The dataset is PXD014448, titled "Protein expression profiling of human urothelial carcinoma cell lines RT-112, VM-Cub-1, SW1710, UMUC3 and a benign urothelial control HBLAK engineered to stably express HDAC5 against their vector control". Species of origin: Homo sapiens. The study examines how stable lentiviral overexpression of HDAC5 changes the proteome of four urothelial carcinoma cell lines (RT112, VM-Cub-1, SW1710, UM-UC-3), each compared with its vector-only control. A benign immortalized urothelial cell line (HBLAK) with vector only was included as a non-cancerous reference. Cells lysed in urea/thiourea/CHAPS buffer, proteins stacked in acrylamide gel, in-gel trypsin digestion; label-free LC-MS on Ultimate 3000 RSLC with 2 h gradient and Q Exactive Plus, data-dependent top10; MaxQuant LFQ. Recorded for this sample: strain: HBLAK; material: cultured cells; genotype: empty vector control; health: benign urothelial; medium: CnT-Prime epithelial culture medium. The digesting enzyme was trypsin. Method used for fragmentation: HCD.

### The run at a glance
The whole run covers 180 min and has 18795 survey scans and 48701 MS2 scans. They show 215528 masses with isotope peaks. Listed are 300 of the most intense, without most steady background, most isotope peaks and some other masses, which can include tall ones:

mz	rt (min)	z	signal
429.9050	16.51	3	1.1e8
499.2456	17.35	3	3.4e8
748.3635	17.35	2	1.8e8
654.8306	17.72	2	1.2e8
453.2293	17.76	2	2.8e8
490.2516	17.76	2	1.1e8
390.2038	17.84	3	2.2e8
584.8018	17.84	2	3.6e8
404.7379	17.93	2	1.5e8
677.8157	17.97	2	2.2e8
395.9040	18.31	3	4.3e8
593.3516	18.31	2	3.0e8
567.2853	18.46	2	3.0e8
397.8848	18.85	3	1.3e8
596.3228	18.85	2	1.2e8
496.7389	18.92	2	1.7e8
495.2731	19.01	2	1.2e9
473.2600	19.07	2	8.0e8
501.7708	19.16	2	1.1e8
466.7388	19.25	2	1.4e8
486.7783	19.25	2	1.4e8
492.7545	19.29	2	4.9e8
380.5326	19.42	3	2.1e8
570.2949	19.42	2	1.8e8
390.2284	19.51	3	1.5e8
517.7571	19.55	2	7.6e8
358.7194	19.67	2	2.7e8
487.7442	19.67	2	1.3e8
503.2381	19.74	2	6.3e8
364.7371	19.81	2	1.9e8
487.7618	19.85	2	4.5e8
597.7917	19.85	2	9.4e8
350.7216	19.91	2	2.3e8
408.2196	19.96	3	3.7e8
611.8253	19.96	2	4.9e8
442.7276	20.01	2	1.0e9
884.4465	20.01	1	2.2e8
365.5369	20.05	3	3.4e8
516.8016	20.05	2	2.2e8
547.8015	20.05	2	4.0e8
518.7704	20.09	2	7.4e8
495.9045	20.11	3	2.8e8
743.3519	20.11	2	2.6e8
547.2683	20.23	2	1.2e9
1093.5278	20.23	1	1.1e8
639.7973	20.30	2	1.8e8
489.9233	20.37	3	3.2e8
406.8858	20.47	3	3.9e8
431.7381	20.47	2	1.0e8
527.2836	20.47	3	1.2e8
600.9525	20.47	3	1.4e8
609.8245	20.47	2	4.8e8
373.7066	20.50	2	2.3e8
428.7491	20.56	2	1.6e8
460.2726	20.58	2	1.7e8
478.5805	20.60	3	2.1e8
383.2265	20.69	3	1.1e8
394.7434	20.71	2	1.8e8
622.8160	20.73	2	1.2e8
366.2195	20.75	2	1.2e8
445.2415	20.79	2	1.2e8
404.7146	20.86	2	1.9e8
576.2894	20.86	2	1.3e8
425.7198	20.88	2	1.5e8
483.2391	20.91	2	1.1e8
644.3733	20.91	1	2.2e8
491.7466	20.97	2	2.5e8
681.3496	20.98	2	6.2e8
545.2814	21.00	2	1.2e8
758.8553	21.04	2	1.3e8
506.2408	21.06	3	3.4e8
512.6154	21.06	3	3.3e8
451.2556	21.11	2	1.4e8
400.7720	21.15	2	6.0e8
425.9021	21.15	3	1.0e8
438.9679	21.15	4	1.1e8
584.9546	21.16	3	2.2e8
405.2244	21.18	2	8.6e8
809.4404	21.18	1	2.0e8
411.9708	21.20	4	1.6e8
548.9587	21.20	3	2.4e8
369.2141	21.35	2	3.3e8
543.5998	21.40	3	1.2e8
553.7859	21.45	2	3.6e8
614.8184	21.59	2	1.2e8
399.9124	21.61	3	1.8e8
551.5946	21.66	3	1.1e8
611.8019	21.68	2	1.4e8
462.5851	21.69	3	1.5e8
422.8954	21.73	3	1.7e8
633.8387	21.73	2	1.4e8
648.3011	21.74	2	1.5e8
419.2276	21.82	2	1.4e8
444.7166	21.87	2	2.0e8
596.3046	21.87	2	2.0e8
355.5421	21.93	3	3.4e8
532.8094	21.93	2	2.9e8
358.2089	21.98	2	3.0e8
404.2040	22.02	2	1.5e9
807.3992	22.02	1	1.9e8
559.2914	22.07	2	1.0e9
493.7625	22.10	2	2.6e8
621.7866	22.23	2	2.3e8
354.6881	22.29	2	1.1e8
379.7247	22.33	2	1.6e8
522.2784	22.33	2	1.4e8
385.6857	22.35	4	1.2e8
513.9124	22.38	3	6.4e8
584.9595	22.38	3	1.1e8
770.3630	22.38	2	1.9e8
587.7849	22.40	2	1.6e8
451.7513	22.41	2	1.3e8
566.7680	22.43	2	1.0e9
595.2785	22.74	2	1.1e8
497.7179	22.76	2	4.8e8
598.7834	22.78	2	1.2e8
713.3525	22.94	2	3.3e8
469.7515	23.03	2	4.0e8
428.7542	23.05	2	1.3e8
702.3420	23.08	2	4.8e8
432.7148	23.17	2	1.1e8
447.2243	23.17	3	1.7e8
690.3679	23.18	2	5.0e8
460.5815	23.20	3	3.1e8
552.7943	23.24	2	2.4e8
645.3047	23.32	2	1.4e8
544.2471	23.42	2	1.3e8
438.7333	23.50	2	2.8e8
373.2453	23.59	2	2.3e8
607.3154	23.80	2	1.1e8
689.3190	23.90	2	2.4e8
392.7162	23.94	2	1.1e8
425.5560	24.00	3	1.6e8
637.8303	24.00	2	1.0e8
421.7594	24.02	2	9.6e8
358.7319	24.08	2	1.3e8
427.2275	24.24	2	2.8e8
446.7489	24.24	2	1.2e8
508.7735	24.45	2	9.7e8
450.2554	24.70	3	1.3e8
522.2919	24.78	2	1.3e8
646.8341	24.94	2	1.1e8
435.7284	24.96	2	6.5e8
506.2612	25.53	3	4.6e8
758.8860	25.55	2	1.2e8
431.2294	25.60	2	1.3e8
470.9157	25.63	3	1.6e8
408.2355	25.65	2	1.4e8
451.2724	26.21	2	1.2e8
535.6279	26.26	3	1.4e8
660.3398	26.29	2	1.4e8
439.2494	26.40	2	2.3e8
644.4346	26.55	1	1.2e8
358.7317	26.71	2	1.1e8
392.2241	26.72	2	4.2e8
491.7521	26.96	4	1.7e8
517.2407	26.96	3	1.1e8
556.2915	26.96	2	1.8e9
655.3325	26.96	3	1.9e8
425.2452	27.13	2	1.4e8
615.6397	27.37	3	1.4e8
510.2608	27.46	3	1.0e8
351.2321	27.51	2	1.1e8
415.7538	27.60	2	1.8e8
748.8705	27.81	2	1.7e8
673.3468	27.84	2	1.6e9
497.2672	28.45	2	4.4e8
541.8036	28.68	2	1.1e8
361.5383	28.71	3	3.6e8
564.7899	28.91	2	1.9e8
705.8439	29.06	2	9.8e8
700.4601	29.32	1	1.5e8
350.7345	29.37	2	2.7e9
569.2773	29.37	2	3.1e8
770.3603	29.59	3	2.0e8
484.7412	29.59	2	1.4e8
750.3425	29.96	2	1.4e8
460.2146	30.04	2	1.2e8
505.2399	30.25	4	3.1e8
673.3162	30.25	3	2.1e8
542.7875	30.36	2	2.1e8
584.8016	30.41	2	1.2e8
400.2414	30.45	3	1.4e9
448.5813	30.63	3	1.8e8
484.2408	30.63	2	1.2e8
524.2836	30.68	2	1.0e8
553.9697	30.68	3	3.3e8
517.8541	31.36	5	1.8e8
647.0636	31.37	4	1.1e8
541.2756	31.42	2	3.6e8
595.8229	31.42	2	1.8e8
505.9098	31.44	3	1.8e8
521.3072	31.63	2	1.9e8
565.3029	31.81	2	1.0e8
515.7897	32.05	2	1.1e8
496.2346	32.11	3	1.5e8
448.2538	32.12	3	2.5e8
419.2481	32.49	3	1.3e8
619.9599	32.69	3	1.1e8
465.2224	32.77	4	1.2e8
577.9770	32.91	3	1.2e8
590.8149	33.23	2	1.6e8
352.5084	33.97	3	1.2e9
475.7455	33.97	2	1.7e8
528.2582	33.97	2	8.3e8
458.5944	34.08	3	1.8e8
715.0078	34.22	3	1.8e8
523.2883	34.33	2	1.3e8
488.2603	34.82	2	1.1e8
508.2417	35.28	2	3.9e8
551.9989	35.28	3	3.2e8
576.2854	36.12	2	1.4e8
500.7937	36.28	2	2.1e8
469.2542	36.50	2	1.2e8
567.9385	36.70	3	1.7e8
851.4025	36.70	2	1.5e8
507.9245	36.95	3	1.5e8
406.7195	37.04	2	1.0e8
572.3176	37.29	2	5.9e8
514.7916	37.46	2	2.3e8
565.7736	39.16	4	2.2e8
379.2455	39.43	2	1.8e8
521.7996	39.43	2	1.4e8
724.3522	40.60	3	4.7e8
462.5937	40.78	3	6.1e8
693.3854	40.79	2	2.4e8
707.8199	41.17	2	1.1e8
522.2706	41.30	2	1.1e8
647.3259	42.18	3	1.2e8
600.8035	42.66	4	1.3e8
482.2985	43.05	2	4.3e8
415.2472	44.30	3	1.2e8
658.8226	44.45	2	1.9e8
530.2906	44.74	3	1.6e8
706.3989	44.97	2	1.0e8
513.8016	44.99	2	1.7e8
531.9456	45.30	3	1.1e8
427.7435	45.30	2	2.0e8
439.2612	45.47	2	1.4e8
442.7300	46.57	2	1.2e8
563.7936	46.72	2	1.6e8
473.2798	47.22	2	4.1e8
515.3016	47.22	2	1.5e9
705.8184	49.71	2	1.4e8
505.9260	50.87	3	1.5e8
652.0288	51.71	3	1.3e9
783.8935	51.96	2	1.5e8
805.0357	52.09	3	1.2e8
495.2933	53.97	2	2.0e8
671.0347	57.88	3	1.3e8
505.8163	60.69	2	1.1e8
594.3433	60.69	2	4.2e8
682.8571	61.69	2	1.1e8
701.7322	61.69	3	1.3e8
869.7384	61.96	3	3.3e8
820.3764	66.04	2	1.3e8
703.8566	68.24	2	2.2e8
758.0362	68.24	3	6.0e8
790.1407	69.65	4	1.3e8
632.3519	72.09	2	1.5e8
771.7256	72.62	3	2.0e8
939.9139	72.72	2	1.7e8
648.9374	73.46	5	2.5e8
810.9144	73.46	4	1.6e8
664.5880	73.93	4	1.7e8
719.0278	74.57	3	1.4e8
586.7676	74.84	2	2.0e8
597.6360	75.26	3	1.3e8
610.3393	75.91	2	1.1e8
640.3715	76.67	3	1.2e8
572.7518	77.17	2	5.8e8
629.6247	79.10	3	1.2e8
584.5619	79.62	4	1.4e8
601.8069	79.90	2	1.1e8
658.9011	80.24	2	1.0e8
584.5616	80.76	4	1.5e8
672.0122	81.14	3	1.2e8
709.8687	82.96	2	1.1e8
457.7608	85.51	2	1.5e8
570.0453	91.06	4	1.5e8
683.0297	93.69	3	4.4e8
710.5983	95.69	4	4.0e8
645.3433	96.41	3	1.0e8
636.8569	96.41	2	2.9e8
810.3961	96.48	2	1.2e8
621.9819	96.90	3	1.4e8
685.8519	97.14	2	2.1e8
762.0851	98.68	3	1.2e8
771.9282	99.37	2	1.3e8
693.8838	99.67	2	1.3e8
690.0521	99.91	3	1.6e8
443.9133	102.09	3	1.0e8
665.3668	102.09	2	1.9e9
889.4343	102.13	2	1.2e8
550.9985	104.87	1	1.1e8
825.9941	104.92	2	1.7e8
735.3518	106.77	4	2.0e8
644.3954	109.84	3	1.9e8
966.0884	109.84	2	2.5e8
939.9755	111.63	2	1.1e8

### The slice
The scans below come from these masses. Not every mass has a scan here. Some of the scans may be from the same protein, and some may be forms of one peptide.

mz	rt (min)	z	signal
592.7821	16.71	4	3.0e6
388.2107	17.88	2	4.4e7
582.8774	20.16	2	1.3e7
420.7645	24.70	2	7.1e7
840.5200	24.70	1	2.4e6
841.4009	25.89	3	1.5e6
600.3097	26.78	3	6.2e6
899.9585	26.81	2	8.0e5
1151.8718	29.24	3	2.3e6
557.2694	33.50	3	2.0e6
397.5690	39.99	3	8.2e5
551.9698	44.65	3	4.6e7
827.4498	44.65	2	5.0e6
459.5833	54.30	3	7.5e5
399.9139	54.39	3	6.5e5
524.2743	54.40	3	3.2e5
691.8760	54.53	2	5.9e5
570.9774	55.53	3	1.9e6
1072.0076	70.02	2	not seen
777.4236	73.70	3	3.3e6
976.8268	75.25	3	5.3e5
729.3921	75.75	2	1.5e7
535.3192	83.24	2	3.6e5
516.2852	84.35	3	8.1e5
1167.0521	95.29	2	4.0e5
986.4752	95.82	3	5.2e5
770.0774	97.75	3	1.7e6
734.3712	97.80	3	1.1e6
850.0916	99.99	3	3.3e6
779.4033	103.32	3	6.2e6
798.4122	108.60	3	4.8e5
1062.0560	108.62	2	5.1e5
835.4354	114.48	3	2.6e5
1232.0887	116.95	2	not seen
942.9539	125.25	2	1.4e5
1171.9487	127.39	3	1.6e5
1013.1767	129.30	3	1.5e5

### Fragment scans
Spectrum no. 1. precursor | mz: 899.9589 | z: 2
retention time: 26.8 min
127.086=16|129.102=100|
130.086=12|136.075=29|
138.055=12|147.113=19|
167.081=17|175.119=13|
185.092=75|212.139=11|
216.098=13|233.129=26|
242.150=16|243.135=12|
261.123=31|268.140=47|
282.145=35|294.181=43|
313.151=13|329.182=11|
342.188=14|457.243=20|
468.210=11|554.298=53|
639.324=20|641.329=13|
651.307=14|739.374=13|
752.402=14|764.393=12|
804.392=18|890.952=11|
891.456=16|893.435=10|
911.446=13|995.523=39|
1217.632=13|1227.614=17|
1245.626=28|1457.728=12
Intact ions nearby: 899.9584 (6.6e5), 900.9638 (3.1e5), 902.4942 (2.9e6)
Top candidate: [Carbamidomethyl]-QRPAEIKDYSPYFK
Match confidence: medium
Annotation: 129.102 (y1-H2O); 130.086 (y1-NH3); 136.075 (imm Y); 147.113 (y1); 167.081 (internal SP-H2O); 185.092 (internal SP); 233.129 (internal PY-CO); 243.135 (internal EI); 261.123 (internal PY); 294.181 (y2); 342.188 (b2); 457.243 (y3); 554.298 (y4); 639.324 (b5); 641.329 (y5); 752.402 (b6); 804.392 (y6); 890.952 (p-H2O++); 891.456 (p-NH3++); 995.523 (b8); 1217.632 (a10); 1227.614 (b10-H2O); 1245.626 (b10); 1457.728 (y12)

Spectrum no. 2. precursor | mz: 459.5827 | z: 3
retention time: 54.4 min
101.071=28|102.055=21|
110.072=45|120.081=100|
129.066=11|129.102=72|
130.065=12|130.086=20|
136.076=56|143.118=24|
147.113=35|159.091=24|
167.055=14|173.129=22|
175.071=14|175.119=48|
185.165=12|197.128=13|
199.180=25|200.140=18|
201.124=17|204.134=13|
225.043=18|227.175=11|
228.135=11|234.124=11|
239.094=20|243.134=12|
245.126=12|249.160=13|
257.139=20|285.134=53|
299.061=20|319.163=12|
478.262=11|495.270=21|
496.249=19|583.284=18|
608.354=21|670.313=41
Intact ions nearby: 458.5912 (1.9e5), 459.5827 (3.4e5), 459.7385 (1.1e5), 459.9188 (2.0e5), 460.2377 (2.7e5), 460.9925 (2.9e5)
Top candidate: HFPLLVSSSFSR
Match confidence: high
Annotation: 110.072 (imm H); 120.081 (imm F); 175.071 (internal SS); 175.119 (y1); 199.180 (internal LL-CO); 227.175 (internal LL); 245.126 (y2-NH3); 257.139 (a2); 285.134 (b2); 495.270 (b4); 496.249 (y4); 583.284 (y5); 608.354 (b5); 670.313 (y6)

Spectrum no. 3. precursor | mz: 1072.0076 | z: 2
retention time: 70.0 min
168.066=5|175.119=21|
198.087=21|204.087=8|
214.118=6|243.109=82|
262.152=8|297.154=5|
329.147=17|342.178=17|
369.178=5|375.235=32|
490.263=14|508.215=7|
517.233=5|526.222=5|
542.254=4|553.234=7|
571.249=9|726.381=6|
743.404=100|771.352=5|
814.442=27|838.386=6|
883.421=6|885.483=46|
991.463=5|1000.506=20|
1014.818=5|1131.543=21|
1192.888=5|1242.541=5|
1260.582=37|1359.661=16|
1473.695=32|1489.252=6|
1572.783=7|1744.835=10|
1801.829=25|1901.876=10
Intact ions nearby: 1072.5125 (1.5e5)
Top candidate: [Carbamidomethyl]-GQVGGDVNVEMDAAPGVDLSR
Match confidence: medium
Annotation: 175.119 (y1); 214.118 (internal VN); 243.109 (b2); 262.152 (y2); 297.154 (internal AAPG); 329.147 (internal DVN); 342.178 (b3); 369.178 (internal PGVD); 375.235 (y3); 490.263 (y4); 553.234 (b6-H2O); 571.249 (b6); 726.381 (y7-NH3); 743.404 (y7); 814.442 (y8); 883.421 (b9); 885.483 (y9); 1000.506 (y10); 1131.543 (y11); 1260.582 (y12); 1359.661 (y13); 1473.695 (y14); 1572.783 (y15); 1744.835 (y17); 1801.829 (y18)

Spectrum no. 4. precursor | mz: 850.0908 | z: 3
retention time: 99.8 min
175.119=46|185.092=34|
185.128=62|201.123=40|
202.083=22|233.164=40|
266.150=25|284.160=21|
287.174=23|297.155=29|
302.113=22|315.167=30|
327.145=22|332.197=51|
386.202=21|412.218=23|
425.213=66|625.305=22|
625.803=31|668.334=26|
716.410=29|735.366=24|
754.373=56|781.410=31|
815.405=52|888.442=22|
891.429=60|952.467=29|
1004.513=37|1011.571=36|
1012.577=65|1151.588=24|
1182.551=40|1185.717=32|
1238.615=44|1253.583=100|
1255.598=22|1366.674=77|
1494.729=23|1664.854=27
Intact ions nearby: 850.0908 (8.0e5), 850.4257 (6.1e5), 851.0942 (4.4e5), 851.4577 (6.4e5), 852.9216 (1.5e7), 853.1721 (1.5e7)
Top candidate: ASWPSVQQGLQQSFLHTLDSYR
Match confidence: fairly high
Annotation: 175.119 (y1); 266.150 (internal PSV-H2O); 284.160 (internal PSV); 297.155 (internal SVQ-H2O); 315.167 (internal SVQ); 327.145 (b3-H2O); 412.218 (internal PSVQ); 425.213 (y3); 754.373 (y6); 888.442 (y15-NH3++); 891.429 (y7); 952.467 (y16-NH3++); 1004.513 (y8); 1151.588 (y9); 1238.615 (y10); 1366.674 (y11); 1494.729 (y12); 1664.854 (y14)

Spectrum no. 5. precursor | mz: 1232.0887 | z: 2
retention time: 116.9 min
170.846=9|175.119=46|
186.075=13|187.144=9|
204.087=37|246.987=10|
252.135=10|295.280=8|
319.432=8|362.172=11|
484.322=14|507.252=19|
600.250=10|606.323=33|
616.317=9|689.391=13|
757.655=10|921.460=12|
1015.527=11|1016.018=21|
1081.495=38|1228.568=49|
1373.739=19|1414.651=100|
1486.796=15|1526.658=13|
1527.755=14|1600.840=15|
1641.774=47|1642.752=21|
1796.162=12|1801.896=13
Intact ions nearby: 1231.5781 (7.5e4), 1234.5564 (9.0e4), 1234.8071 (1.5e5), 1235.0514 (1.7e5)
Top candidate: VFASSDTINIWFC[Carbamidomethyl]SLDVSASSR at M+1
Match confidence: fairly high
Annotation: 175.119 (y1); 507.252 (y5); 606.323 (y6); 921.460 (y9); 1081.495 (y10); 1228.568 (y11); 1414.651 (y12); 1527.755 (y13); 1641.774 (y14)

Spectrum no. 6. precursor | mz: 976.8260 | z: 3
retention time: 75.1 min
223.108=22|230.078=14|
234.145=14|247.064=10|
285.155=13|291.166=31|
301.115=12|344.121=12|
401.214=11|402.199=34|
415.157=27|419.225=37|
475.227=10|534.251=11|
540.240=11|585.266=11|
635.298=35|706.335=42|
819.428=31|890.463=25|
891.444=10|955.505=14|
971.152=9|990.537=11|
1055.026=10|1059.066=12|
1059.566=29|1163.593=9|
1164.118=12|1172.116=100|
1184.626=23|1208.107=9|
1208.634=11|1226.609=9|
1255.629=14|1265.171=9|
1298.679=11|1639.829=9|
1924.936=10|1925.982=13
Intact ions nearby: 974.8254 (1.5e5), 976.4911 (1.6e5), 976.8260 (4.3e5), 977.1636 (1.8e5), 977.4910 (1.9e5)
Top candidate: VANDNAPEHALRPGFLSTFALATDQGSK at M+1
Match confidence: fairly high
Annotation: 230.078 (internal ND); 234.145 (y2); 285.155 (b3); 291.166 (y3); 301.115 (internal AND); 344.121 (internal NDN); 401.214 (y4-H2O); 402.199 (y4-NH3); 415.157 (internal ANDN); 419.225 (y4); 534.251 (y5); 585.266 (b6); 635.298 (y6); 706.335 (y7); 819.428 (y8); 890.463 (y9); 990.537 (y19++); 1055.026 (b20++); 1059.066 (y20++); 1059.566 (y20++ isotope); 1163.593 (y22-NH3++); 1172.116 (y22++); 1255.629 (y24-H2O++); 1639.829 (y16)

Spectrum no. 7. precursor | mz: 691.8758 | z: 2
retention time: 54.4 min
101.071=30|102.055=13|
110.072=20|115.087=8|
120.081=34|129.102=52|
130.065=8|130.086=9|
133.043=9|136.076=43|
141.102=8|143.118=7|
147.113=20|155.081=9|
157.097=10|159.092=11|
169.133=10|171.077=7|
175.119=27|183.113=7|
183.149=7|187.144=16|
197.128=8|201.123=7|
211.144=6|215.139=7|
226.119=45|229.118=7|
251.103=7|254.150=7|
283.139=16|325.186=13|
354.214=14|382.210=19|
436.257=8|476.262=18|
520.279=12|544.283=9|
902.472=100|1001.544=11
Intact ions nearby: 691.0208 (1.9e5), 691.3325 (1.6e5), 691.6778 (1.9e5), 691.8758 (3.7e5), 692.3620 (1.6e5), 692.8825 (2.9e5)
Top candidate: VGPQVPLSEPGFR
Match confidence: high
Annotation: 101.071 (imm Q); 102.055 (imm E); 120.081 (imm F); 129.102 (a2); 155.081 (internal GP); 157.097 (b2); 169.133 (internal VP-CO); 175.119 (y1); 183.113 (internal LS-H2O); 183.149 (internal PL-CO); 197.128 (internal VP); 201.123 (internal LS); 211.144 (internal PL); 226.119 (internal PQ); 254.150 (b3); 283.139 (internal GPQ); 325.186 (internal PQV); 354.214 (a4); 382.210 (b4); 476.262 (y4); 902.472 (y8); 1001.544 (y9)

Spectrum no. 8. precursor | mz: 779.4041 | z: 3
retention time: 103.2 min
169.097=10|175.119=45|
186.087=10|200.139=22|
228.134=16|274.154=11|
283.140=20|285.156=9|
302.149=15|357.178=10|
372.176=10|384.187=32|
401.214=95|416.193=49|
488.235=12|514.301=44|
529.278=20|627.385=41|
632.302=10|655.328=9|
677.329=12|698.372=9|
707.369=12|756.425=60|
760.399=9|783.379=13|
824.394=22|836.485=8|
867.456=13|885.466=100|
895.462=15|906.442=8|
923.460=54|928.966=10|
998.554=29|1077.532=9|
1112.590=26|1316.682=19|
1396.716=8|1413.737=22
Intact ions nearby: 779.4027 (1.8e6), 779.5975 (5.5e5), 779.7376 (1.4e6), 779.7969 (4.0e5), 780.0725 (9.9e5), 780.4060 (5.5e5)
Top candidate: YKGQEAFVPGFNIEELLPER
Match confidence: high
Annotation: 175.119 (y1); 186.087 (internal GQ); 200.139 (internal NI-CO); 228.134 (internal NI); 274.154 (b2-H2O); 302.149 (internal PGF); 357.178 (internal NIE); 372.176 (internal IEE); 384.187 (y3-NH3); 401.214 (y3); 416.193 (internal PGFN); 514.301 (y4); 529.278 (internal PGFNI); 627.385 (y5); 677.329 (b6); 698.372 (y12-H2O++); 707.369 (y12++); 756.425 (y6); 824.394 (b7); 867.456 (y7-H2O); 885.466 (y7); 895.462 (a8); 906.442 (b8-NH3); 923.460 (b8); 998.554 (y8); 1077.532 (b10); 1112.590 (y9); 1316.682 (y11); 1396.716 (y12-NH3); 1413.737 (y12)

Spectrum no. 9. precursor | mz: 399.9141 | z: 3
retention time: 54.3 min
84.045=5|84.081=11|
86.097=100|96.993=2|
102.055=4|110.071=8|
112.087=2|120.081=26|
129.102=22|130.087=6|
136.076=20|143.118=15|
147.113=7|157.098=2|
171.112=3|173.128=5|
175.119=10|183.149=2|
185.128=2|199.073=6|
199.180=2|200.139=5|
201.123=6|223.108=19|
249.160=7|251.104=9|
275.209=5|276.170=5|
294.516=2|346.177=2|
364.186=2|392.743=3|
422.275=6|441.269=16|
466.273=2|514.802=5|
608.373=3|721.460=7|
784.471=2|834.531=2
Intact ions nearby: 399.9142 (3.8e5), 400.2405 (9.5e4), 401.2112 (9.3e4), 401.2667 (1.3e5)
Top candidate: ISYLLSVFKK
Match confidence: high
Annotation: 84.081 (imm K-NH3); 86.097 (imm L/I); 120.081 (imm F); 129.102 (y1-H2O); 130.087 (y1-NH3); 136.076 (imm Y); 147.113 (y1); 173.128 (a2); 201.123 (b2); 223.108 (internal SY-CO); 251.104 (internal SY); 275.209 (y2); 276.170 (internal FK); 346.177 (b3-H2O); 364.186 (b3); 422.275 (y3); 608.373 (y5); 721.460 (y6)

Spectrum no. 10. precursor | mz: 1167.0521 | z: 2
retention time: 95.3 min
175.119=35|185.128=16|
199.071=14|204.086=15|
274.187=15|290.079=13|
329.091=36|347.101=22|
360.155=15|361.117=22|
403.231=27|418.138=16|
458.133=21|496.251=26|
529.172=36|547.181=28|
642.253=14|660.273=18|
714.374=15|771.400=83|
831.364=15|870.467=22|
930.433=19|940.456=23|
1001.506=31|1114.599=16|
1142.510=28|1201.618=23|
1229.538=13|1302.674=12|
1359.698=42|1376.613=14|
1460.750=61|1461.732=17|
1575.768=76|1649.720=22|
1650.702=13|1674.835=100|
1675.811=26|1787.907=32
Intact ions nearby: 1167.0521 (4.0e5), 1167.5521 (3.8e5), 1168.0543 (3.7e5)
Top candidate: ALIESGLGTDFSPDVGYN[Deamidated]GYTR
Match confidence: fairly high
Annotation: 175.119 (y1); 185.128 (b2); 496.251 (y4); 831.364 (y7); 930.433 (y8); 1142.510 (y10); 1229.538 (y11); 1376.613 (y12); 1649.720 (y15)

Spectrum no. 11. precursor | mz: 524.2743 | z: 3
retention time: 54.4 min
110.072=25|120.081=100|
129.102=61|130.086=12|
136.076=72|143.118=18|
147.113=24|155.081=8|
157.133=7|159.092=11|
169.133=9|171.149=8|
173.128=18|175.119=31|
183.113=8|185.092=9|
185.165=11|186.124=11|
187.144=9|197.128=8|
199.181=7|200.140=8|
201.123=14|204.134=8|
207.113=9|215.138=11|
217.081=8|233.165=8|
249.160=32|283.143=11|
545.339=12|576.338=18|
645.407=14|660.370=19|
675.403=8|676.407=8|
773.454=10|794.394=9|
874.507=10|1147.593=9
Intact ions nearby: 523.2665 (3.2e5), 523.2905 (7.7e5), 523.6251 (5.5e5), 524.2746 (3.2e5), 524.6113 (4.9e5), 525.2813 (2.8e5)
Top candidate: LYFSDATLDKIER
Match confidence: high
Annotation: 120.081 (imm F); 136.076 (imm Y); 175.119 (y1); 187.144 (internal TL-CO); 197.128 (internal TL-H2O); 215.138 (internal TL); 249.160 (a2); 545.339 (y4); 660.370 (y5); 773.454 (y6); 874.507 (y7); 1147.593 (y10)

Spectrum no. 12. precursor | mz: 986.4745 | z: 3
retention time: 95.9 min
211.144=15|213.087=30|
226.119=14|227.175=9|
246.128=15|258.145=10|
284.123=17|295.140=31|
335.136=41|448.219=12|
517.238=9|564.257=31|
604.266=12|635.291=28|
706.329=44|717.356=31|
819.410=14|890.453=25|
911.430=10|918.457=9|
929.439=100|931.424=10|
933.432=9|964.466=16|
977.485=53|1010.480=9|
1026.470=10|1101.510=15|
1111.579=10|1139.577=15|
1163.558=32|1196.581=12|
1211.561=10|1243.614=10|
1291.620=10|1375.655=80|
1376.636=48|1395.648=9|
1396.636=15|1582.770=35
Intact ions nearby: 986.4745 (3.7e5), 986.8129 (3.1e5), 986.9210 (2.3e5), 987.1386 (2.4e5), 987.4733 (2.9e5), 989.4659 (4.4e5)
Top candidate: STSRGDLPDPIGTGLDPDWSAIAATQC[Carbamidomethyl]R
Match confidence: high
Annotation: 211.144 (internal LP); 213.087 (internal PD); 564.257 (y4); 604.266 (b6); 635.291 (y5); 706.329 (y6); 717.356 (b7); 819.410 (y7); 890.453 (y8); 911.430 (b9-H2O); 929.439 (b9); 977.485 (y9); 1026.470 (b10); 1111.579 (a11); 1139.577 (b11); 1163.558 (y10); 1196.581 (b12); 1375.655 (y12); 1376.636 (y26-NH3++); 1582.770 (b16)

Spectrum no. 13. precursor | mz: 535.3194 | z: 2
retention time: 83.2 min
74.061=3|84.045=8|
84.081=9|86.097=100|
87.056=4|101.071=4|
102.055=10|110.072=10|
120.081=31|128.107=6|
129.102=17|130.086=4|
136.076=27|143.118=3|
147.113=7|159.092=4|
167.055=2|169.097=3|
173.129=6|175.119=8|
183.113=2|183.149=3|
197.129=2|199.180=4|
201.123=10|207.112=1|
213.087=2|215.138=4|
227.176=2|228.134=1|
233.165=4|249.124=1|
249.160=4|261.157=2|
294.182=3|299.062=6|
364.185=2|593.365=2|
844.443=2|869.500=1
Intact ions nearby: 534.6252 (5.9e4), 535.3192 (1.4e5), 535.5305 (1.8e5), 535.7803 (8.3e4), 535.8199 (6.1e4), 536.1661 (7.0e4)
Relative to scan 9, the neutral mass is about 128.10 Da lighter. Recurring here: that scan's b2, b3 and y1. Moved by the same mass: scan 9's y3 to 294.182 (y2 here), y6 to 593.365 (y5 here).
Top candidate: ISYLLSVFK
Match confidence: high
Annotation: 84.081 (imm K-NH3); 86.097 (imm L/I); 120.081 (imm F); 129.102 (y1-H2O); 130.086 (y1-NH3); 136.076 (imm Y); 147.113 (y1); 173.129 (a2); 183.113 (b2-H2O); 199.180 (internal LL-CO); 201.123 (b2); 227.176 (internal LL); 294.182 (y2); 364.185 (b3); 593.365 (y5)

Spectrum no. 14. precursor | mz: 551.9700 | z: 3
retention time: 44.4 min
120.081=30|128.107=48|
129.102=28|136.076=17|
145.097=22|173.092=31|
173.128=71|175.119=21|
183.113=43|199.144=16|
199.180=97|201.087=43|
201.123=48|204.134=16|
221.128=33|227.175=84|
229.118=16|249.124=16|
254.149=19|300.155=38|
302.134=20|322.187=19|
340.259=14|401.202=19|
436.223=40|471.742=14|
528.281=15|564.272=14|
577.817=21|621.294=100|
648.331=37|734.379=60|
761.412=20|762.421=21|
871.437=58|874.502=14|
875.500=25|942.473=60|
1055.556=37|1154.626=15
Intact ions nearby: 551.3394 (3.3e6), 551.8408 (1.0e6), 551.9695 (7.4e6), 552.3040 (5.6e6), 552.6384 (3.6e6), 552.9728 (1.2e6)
Top candidate: VTAEVVLAHLGGGSTSR
Match confidence: high
Annotation: 145.097 (internal TA-CO); 173.092 (internal TA); 173.128 (a2); 175.119 (y1); 183.113 (b2-H2O); 199.144 (internal VV); 201.087 (internal AE); 201.123 (b2); 229.118 (internal EV); 254.149 (b3-H2O); 300.155 (internal AEV); 302.134 (internal TAE); 322.187 (internal LAH); 401.202 (b4); 436.223 (y9++); 471.742 (y10++); 528.281 (y11++); 564.272 (y6); 577.817 (y12++); 621.294 (y7); 734.379 (y8); 871.437 (y9); 942.473 (y10); 1055.556 (y11); 1154.626 (y12)

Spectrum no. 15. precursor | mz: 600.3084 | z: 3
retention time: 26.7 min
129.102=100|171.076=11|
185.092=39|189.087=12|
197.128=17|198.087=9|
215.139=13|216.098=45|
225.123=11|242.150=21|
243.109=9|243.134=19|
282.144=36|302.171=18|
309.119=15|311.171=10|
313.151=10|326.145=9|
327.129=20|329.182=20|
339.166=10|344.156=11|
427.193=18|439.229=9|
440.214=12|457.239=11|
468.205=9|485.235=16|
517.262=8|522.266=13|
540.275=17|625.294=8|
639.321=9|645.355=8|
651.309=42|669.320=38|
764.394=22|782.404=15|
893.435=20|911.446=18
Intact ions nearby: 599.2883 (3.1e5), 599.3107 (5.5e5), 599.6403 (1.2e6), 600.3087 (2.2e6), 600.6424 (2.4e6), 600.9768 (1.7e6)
Top candidate: [Carbamidomethyl]-QRPAEIKDYSPYFK
Match confidence: very low
Annotation: 129.102 (y1-H2O); 440.214 (y3-NH3); 457.239 (y3); 639.321 (b5)

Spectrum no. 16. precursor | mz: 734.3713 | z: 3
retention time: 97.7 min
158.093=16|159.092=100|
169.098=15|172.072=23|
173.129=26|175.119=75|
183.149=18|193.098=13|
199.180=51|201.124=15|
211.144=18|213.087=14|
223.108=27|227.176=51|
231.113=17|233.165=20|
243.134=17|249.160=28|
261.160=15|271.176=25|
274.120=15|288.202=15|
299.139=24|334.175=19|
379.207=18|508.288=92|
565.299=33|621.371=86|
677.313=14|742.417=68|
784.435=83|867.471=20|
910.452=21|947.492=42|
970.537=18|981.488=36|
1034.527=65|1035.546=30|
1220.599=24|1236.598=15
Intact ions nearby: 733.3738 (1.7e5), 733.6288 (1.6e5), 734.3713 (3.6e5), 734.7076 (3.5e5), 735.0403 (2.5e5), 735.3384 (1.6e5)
Top candidate: GNFNVAHGLAWSYYIGYLR
Match confidence: high
Annotation: 158.093 (y1-NH3); 159.092 (imm W); 172.072 (b2); 175.119 (y1); 271.176 (y2-NH3); 274.120 (internal WS); 288.202 (y2); 334.175 (internal YIG); 379.207 (internal AHGL); 508.288 (y4); 621.371 (y5); 784.435 (y6); 910.452 (b9); 947.492 (y7); 981.488 (b10); 1034.527 (y8); 1220.599 (y9); 1236.598 (b12-H2O)

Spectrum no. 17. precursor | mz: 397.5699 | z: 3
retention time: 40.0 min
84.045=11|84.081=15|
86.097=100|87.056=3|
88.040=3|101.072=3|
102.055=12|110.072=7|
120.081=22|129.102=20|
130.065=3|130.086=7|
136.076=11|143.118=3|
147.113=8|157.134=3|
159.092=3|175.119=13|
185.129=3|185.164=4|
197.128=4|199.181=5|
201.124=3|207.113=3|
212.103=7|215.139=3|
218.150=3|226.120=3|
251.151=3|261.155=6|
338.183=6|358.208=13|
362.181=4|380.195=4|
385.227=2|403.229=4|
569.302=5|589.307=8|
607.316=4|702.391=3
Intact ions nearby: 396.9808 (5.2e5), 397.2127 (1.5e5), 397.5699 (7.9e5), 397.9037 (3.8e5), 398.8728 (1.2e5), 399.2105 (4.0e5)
Top candidate: ELHINLIPNK
Match confidence: high
Annotation: 84.045 (imm E-H2O); 84.081 (imm K-NH3); 86.097 (imm L/I); 87.056 (imm N); 102.055 (a1); 110.072 (imm H); 129.102 (y1-H2O); 130.086 (y1-NH3); 147.113 (y1); 212.103 (internal PN); 215.139 (a2); 251.151 (internal LH); 261.155 (y2); 358.208 (y3); 362.181 (b3-H2O); 380.195 (b3); 589.307 (b5-H2O); 607.316 (b5); 702.391 (b6-H2O)

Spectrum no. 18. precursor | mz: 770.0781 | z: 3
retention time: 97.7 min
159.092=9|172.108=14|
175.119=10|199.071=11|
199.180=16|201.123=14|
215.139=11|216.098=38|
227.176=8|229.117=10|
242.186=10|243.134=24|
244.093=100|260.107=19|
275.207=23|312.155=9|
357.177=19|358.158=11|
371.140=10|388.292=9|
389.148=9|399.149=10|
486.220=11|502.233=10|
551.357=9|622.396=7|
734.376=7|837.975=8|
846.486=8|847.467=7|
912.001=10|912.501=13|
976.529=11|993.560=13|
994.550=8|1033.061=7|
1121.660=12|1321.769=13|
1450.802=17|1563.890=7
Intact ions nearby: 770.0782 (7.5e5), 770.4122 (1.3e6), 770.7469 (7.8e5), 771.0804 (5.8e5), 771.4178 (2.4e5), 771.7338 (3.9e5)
Top candidate: [Carbamidomethyl]-ADLEMQIESLKEELAYLKK
Match confidence: medium
Annotation: 201.123 (internal SL); 215.139 (internal LE-CO); 216.098 (a2); 229.117 (internal DL); 242.186 (internal LK); 243.134 (internal LE); 244.093 (b2); 260.107 (internal MQ); 275.207 (y2); 357.177 (b3); 358.158 (internal DLE); 371.140 (internal EMQ-H2O); 388.292 (y3); 389.148 (internal EMQ); 486.220 (b4); 502.233 (internal LEMQ); 551.357 (y4); 622.396 (y5); 837.975 (y14-NH3++); 846.486 (y14++); 912.001 (y15++); 912.501 (y15++ isotope); 976.529 (y16++); 993.560 (y8); 1033.061 (y17++); 1121.660 (y9); 1321.769 (y11); 1450.802 (y12); 1563.890 (y13)

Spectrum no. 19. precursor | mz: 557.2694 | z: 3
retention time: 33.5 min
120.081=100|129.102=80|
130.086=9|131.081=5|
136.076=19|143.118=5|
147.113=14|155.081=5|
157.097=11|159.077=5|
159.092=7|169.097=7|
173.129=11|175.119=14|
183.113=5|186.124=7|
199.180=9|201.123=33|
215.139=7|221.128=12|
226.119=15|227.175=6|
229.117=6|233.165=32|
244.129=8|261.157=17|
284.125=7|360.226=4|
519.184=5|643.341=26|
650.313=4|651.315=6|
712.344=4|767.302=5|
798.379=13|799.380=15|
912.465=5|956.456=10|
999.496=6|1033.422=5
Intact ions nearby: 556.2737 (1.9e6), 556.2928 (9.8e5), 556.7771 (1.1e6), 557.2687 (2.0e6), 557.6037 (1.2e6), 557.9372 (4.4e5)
Top candidate: FLTFKDC[Carbamidomethyl]DPGEVNK
Match confidence: fairly high
Annotation: 120.081 (imm F); 129.102 (y1-H2O); 130.086 (y1-NH3); 131.081 (y2++); 147.113 (y1); 233.165 (a2); 244.129 (y2-NH3); 261.157 (b2); 284.125 (internal PGE); 360.226 (y3); 519.184 (internal KDC[Carbamidomethyl]D); 643.341 (y6); 1033.422 (y9)

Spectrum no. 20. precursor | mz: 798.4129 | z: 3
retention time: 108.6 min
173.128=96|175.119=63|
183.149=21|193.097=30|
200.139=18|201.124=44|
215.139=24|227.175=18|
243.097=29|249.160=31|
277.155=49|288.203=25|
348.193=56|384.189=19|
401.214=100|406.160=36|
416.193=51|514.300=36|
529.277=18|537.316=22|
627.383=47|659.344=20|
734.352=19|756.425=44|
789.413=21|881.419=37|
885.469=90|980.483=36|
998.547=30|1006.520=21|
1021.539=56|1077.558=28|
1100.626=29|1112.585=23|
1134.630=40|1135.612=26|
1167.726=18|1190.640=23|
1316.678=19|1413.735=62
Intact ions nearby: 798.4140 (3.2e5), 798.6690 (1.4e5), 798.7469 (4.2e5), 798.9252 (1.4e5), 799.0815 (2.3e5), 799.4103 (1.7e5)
Compared with scan 8, the neutral mass is about 57.03 Da heavier. The peaks in common include scan 8's y4, y5, y6, y7, y8, y9, y11 and y12. Shifted by that mass: that scan's b6 to 734.352, b7 to 881.419, b8 to 980.483.
Top candidate: [Carbamidomethyl]-YKGQEAFVPGFNIEELLPER
Match confidence: low
Also possible: YK[Carbamidomethyl]GQEAFVPGFNIEELLPER - very low
The site of the modification is ambiguous.
Annotation for the first candidate: 175.119 (y1); 193.097 (a1); 227.175 (internal LL); 384.189 (y3-NH3); 401.214 (y3); 416.193 (internal PGFN); 514.300 (y4); 529.277 (internal PGFNI); 627.383 (y5); 734.352 (b6); 756.425 (y6); 881.419 (b7); 885.469 (y7); 980.483 (b8); 998.547 (y8); 1112.585 (y9); 1316.678 (y11); 1413.735 (y12)

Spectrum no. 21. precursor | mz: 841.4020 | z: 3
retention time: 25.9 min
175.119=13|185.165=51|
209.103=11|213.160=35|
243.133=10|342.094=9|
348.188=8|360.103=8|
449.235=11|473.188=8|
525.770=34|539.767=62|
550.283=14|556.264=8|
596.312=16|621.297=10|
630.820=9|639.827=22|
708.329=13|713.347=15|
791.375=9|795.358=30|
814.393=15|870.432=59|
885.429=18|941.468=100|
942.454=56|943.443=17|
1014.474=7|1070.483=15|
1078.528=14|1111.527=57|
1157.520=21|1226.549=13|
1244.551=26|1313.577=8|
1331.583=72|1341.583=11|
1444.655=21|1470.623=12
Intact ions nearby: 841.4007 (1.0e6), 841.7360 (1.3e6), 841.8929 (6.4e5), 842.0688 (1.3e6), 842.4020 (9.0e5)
Top candidate: [Carbamidomethyl]-RLLEGEDAHLSSSQFSSGSQSSR
Match confidence: low
Annotation: 175.119 (y1); 209.103 (internal AH); 243.133 (internal LE); 539.767 (b9++); 596.312 (b10++); 621.297 (y6); 630.820 (b11-H2O++); 639.827 (b11++); 708.329 (y7); 795.358 (y8); 870.432 (b7); 941.468 (b8); 942.454 (b17-H2O++); 1014.474 (b19-H2O++); 1070.483 (y10); 1078.528 (b9); 1157.520 (y11); 1226.549 (y12-H2O); 1244.551 (y12); 1313.577 (y13-H2O); 1331.583 (y13); 1444.655 (y14)

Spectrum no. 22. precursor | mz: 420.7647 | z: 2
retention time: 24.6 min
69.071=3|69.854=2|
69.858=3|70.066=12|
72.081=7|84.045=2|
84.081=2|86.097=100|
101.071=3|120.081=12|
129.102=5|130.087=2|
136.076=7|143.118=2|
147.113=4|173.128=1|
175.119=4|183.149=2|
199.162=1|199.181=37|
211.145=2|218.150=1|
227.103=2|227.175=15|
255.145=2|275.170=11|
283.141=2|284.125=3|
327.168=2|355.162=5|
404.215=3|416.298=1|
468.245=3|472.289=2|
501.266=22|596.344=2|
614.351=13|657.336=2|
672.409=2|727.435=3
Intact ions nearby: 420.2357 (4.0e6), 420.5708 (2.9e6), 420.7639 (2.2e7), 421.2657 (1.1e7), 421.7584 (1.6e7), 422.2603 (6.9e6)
Top candidate: IILPEGAK
Match confidence: high
Annotation: 70.066 (imm P); 84.045 (imm E-H2O); 84.081 (imm K-NH3); 86.097 (imm L/I); 129.102 (y1-H2O); 130.087 (y1-NH3); 147.113 (y1); 183.149 (internal LP-CO); 199.181 (a2); 211.145 (internal LP); 218.150 (y2); 227.103 (internal PE); 227.175 (b2); 275.170 (y3); 284.125 (internal PEG); 355.162 (internal PEGA); 404.215 (y4); 501.266 (y5); 596.344 (y6-H2O); 614.351 (y6); 727.435 (y7)

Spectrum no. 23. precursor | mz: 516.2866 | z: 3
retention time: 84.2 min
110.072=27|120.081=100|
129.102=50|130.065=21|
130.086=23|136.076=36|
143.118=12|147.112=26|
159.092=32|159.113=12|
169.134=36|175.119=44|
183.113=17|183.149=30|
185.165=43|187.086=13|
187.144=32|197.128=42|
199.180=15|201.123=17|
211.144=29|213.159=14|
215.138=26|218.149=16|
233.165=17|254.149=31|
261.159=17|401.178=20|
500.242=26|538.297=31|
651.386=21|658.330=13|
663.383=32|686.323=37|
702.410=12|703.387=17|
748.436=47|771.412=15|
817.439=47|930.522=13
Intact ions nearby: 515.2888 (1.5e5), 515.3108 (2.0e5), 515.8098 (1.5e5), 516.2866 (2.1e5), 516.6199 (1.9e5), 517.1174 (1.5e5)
Top candidate: REDVWLPLISYR
Match confidence: high
Annotation: 136.076 (imm Y); 159.092 (imm W); 175.119 (y1); 401.178 (b3); 500.242 (b4); 538.297 (y4); 651.386 (y5); 658.330 (a5); 686.323 (b5); 748.436 (y6)

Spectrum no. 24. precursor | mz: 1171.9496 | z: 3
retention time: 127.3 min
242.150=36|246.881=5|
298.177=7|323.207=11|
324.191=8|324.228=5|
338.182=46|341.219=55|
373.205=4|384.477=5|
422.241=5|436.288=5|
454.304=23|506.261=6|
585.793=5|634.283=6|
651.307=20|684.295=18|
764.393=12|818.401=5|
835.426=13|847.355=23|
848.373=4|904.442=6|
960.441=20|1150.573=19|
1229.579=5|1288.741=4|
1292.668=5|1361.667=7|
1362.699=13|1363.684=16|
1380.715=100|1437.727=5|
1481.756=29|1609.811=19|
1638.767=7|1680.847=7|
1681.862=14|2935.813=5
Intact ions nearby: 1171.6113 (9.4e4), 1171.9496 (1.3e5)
Top candidate: QLVLPPNLNDLASLDQTAGATPLPILYSGSDYR at M+1
Match confidence: fairly high
Annotation: 242.150 (b2); 323.207 (b3-H2O); 324.191 (b3-NH3); 324.228 (internal LPI); 338.182 (y2); 341.219 (b3); 422.241 (internal LPPN); 436.288 (b4-H2O); 454.304 (b4); 585.793 (y10++); 651.307 (internal PPNLND); 684.295 (y6); 847.355 (y7); 960.441 (y8); 1288.741 (b12); 1362.699 (y12-H2O); 1363.684 (y12-NH3); 1380.715 (y12); 1481.756 (y13); 1609.811 (y15); 1680.847 (y16); 1681.862 (y16 isotope)

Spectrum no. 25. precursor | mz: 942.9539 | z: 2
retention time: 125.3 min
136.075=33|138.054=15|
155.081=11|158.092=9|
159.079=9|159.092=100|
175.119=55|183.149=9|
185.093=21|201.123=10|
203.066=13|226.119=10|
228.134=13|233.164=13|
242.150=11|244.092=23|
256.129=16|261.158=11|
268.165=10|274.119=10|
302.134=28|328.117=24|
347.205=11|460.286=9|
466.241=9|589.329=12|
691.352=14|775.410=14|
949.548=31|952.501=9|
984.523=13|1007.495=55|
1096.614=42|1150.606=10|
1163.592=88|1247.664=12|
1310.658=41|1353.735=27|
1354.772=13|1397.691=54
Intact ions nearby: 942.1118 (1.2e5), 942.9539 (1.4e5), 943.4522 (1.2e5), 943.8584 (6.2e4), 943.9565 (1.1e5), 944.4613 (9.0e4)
Top candidate: SDVWSFGVTMWEIATR
Match confidence: high
Annotation: 158.092 (y1-NH3); 159.092 (imm W); 175.119 (y1); 201.123 (internal VT); 203.066 (b2); 274.119 (internal WS); 302.134 (b3); 347.205 (y3); 460.286 (y4); 589.329 (y5); 775.410 (y6); 1007.495 (y8); 1163.592 (y10); 1310.658 (y11); 1397.691 (y12)

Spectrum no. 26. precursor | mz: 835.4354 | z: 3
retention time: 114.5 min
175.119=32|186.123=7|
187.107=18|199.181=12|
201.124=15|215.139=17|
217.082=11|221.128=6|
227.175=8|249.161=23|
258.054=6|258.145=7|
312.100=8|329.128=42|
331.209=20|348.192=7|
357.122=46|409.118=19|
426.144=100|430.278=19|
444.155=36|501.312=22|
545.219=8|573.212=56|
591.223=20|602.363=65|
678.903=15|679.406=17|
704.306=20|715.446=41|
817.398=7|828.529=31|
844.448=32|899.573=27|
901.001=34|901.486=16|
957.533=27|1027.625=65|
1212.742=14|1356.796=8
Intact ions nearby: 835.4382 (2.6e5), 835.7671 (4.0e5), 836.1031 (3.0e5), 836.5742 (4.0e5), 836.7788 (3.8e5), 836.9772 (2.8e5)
Top candidate: C[Carbamidomethyl]N[Ammonia-loss]VSFLLSEDGSGKGAALITAVGVR
Match confidence: medium
Annotation: 175.119 (y1); 186.123 (internal GK); 187.107 (internal VS); 199.181 (internal LL-CO); 201.124 (internal LS); 215.139 (internal IT); 217.082 (internal SE); 227.175 (internal LL); 258.054 (b2); 329.128 (a3); 331.209 (y3); 348.192 (internal SFL); 357.122 (b3); 426.144 (b4-H2O); 430.278 (y4); 444.155 (b4); 501.312 (y5); 573.212 (b5-H2O); 591.223 (b5); 602.363 (y6); 678.903 (y15++); 679.406 (y15++ isotope); 704.306 (b6); 715.446 (y7); 817.398 (b7); 828.529 (y8); 844.448 (y18++); 899.573 (y9); 901.001 (y19++); 957.533 (y20++); 1027.625 (y11); 1212.742 (y13); 1356.796 (y15)

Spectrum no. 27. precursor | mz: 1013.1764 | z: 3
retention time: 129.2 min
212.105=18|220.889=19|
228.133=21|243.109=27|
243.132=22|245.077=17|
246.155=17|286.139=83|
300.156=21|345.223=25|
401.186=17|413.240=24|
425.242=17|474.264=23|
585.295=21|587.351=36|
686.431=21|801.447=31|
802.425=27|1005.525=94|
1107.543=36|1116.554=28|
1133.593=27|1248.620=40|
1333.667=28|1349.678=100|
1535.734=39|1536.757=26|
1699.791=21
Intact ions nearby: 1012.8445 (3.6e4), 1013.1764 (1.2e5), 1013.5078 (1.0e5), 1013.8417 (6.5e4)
Top candidate: VEGIAVDWIAGNIYWTDQGFDVIEVAR at M+1
Match confidence: fairly high
Annotation: 228.133 (internal NI); 243.109 (internal AGN); 243.132 (internal IE); 246.155 (y2); 286.139 (b3); 300.156 (internal EGI); 345.223 (y3); 413.240 (internal IEVA); 474.264 (y4); 587.351 (y5); 686.431 (y6); 801.447 (y7); 1005.525 (y9); 1116.554 (y10-NH3); 1133.593 (y10); 1248.620 (y11); 1349.678 (y12); 1535.734 (y13)

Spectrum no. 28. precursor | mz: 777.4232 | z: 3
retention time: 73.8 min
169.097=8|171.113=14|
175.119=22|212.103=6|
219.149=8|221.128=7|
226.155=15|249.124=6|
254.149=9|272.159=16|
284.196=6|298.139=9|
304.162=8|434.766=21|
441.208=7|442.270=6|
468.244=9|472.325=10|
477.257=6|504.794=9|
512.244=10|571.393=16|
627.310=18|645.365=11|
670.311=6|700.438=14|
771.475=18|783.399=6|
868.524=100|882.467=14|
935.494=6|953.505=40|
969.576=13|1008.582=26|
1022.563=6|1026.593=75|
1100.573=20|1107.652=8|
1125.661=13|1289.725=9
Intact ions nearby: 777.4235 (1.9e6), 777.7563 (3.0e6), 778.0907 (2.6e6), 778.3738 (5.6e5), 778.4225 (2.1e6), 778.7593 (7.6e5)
Top candidate: AVIGM[Carbamidomethyl]TAGATGAFVGTPAEVALIR
Match confidence: very low
Annotation: 169.097 (internal PA); 171.113 (b2); 175.119 (y1); 284.196 (b3); 298.139 (internal PAE); 434.766 (y8++); 468.244 (internal PAEVA); 472.325 (y4); 504.794 (y10-H2O++); 571.393 (y5); 700.438 (y6); 771.475 (y7); 868.524 (y8); 969.576 (y9); 1008.582 (y10-H2O); 1026.593 (y10); 1107.652 (y11-H2O); 1125.661 (y11)

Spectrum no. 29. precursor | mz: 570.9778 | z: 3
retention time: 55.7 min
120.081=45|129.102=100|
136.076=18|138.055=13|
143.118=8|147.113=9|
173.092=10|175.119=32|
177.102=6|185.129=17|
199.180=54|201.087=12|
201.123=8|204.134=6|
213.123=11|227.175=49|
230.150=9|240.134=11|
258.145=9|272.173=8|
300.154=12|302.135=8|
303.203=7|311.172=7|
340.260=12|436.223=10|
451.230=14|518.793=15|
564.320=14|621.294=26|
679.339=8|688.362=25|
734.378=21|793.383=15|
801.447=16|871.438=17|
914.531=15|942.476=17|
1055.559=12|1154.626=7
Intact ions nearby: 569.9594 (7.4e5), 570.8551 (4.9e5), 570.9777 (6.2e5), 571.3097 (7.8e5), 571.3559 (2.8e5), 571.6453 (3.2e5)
Against scan 14, this peptide measures about 57.02 Da heavier. The peaks in common include that scan's y1, y7, y8, y9, y9++, y10, y11 and y12. Moved by the same mass: that scan's b2 to 258.145.
Top candidate: [Carbamidomethyl]-VTAEVVLAHLGGGSTSR
Match confidence: medium
Annotation: 129.102 (a1); 175.119 (y1); 230.150 (a2); 240.134 (b2-H2O); 258.145 (b2); 300.154 (internal AEV); 302.135 (internal TAE); 311.172 (b3-H2O); 436.223 (y9++); 621.294 (y7); 734.378 (y8); 871.438 (y9); 942.476 (y10); 1055.559 (y11); 1154.626 (y12)

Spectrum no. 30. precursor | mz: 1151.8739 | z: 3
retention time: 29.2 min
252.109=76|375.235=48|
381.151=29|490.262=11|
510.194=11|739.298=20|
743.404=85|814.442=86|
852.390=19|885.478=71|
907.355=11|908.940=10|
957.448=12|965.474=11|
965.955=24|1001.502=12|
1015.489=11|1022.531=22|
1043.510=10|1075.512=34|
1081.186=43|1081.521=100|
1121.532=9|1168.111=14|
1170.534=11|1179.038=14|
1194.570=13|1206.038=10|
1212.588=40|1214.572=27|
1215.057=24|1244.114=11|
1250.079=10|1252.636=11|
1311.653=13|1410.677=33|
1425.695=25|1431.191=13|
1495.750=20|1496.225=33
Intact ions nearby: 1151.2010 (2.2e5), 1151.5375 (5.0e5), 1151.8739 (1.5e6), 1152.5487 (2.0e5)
Top candidate: KNHEEEMNALRGQVGGDVNVEM[Oxidation]DAAPGVDLSR
Match confidence: low
Also possible: KNHEEEM[Oxidation]NALRGQVGGDVNVEMDAAPGVDLSR - very low
The site of the modification is ambiguous.
Annotation for the first candidate: 375.235 (y3); 381.151 (internal NHE); 490.262 (y4); 510.194 (internal NHEE); 743.404 (y7); 814.442 (y8); 885.478 (y9); 1212.588 (y12-CH4SO); 1311.653 (y13-CH4SO); 1425.695 (y14-CH4SO)

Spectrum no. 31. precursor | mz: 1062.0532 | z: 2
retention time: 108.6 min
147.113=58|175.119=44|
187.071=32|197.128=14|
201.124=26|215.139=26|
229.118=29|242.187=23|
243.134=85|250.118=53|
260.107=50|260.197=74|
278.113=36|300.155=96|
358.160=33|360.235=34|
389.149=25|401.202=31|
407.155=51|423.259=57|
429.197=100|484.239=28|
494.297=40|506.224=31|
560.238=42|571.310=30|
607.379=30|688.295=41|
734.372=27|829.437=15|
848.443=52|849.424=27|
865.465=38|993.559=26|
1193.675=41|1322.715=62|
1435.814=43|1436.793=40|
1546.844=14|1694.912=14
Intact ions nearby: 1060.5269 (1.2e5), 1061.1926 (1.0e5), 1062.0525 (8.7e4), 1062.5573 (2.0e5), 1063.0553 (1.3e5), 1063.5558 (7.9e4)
Top candidate: ADLEMQIESLKEELAYLK
Match confidence: high
Annotation: 147.113 (y1); 187.071 (b2); 201.124 (internal SL); 215.139 (internal LE-CO); 229.118 (internal DL); 242.187 (y2-H2O); 243.134 (internal LE); 260.107 (internal MQ); 260.197 (y2); 300.155 (b3); 358.160 (internal DLE); 389.149 (internal EMQ); 401.202 (a4); 423.259 (y3); 429.197 (b4); 494.297 (y4); 560.238 (b5); 607.379 (y5); 688.295 (b6); 848.443 (y7-NH3); 865.465 (y7); 993.559 (y8); 1193.675 (y10); 1322.715 (y11); 1435.814 (y12); 1546.844 (y13-NH3); 1694.912 (y14)

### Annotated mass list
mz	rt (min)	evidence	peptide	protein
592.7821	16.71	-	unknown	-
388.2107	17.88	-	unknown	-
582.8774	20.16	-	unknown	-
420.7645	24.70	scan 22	IILPEGAK	RPN1
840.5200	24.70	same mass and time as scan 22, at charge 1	IILPEGAK	RPN1
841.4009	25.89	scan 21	[Carbamidomethyl]-RLLEGEDAHLSSSQFSSGSQSSR (uncertain)	KRT14 (or a close relative), a contaminant, if the peptide is right
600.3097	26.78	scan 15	[Carbamidomethyl]-QRPAEIKDYSPYFK (only a guess)	KRT14 (or a close relative), a contaminant, if the peptide is right
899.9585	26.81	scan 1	[Carbamidomethyl]-QRPAEIKDYSPYFK (uncertain)	KRT14 (or a close relative), a contaminant, if the peptide is right
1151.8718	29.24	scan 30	KNHEEEMNALRGQVGGDVNVEM[Oxidation]DAAPGVDLSR (only a guess)	KRT14 (or a close relative), a contaminant, if the peptide is right
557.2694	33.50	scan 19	FLTFKDC[Carbamidomethyl]DPGEVNK	MRPL39
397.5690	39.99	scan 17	ELHINLIPNK	HSP90AA1 (or a close relative)
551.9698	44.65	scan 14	VTAEVVLAHLGGGSTSR	RPN1
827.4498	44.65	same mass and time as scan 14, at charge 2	VTAEVVLAHLGGGSTSR	RPN1
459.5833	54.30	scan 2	HFPLLVSSSFSR	MST1R
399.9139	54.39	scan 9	ISYLLSVFKK	ITPR3
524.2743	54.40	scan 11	LYFSDATLDKIER	LRP1
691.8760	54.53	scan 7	VGPQVPLSEPGFR	EPS8L2
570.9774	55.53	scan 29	[Carbamidomethyl]-VTAEVVLAHLGGGSTSR (uncertain)	RPN1, if the peptide is right
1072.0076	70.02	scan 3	[Carbamidomethyl]-GQVGGDVNVEMDAAPGVDLSR (uncertain)	KRT14 (or a close relative), a contaminant, if the peptide is right
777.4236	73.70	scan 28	AVIGM[Carbamidomethyl]TAGATGAFVGTPAEVALIR (only a guess)	SLC25A11, if the peptide is right
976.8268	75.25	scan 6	VANDNAPEHALRPGFLSTFALATDQGSK at M+1	LAMTOR3
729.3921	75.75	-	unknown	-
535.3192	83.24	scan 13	ISYLLSVFK	ITPR3
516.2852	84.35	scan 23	REDVWLPLISYR	STAG1
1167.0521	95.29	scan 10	ALIESGLGTDFSPDVGYN[Deamidated]GYTR	PITRM1
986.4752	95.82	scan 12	STSRGDLPDPIGTGLDPDWSAIAATQC[Carbamidomethyl]R	ITPR3
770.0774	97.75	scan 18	[Carbamidomethyl]-ADLEMQIESLKEELAYLKK (uncertain)	KRT14 (or a close relative), a contaminant, if the peptide is right
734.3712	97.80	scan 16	GNFNVAHGLAWSYYIGYLR	STING1
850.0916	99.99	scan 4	ASWPSVQQGLQQSFLHTLDSYR	DDB2
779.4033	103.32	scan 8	YKGQEAFVPGFNIEELLPER	CA12
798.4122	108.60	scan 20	[Carbamidomethyl]-YKGQEAFVPGFNIEELLPER (uncertain)	CA12, if the peptide is right
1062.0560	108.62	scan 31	ADLEMQIESLKEELAYLK	KRT14 (or a close relative), a contaminant
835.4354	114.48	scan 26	C[Carbamidomethyl]N[Ammonia-loss]VSFLLSEDGSGKGAALITAVGVR (uncertain)	HK1, if the peptide is right
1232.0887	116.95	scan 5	VFASSDTINIWFC[Carbamidomethyl]SLDVSASSR at M+1	DDB2
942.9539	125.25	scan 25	SDVWSFGVTMWEIATR	AXL
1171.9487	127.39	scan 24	QLVLPPNLNDLASLDQTAGATPLPILYSGSDYR at M+1	MST1R
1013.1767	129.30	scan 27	VEGIAVDWIAGNIYWTDQGFDVIEVAR at M+1	LRP1

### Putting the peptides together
- Scans 2 and 24: 2 peptides of Macrophage-stimulating protein receptor (MST1R, Q04912). These scans cover residues 424-435 and 986-1018 of its 1400 residues.
- Scans 4 and 5: 2 peptides of DNA damage-binding protein 2 (DDB2, Q92466). These scans cover residues 81-102 and 193-214 of its 427 residues.
- Scans 9, 12 and 13: 3 peptides of Inositol 1,4,5-trisphosphate-gated calcium channel ITPR3 (ITPR3, Q14573). These scans cover residues 987-996 and 1700-1727 of its 2671 residues.
- Scans 11 and 27: 2 peptides of Prolow-density lipoprotein receptor-related protein 1 (LRP1, Q07954). These scans cover residues 1967-1993 and 2391-2403 of its 4544 residues.
- Scans 14 and 22: 2 peptides of Dolichyl-diphosphooligosaccharide--protein glycosyltransferase subunit 1 (RPN1, P04843). These scans cover residues 49-65 and 372-379 of its 607 residues. Scan 29 may belong here too.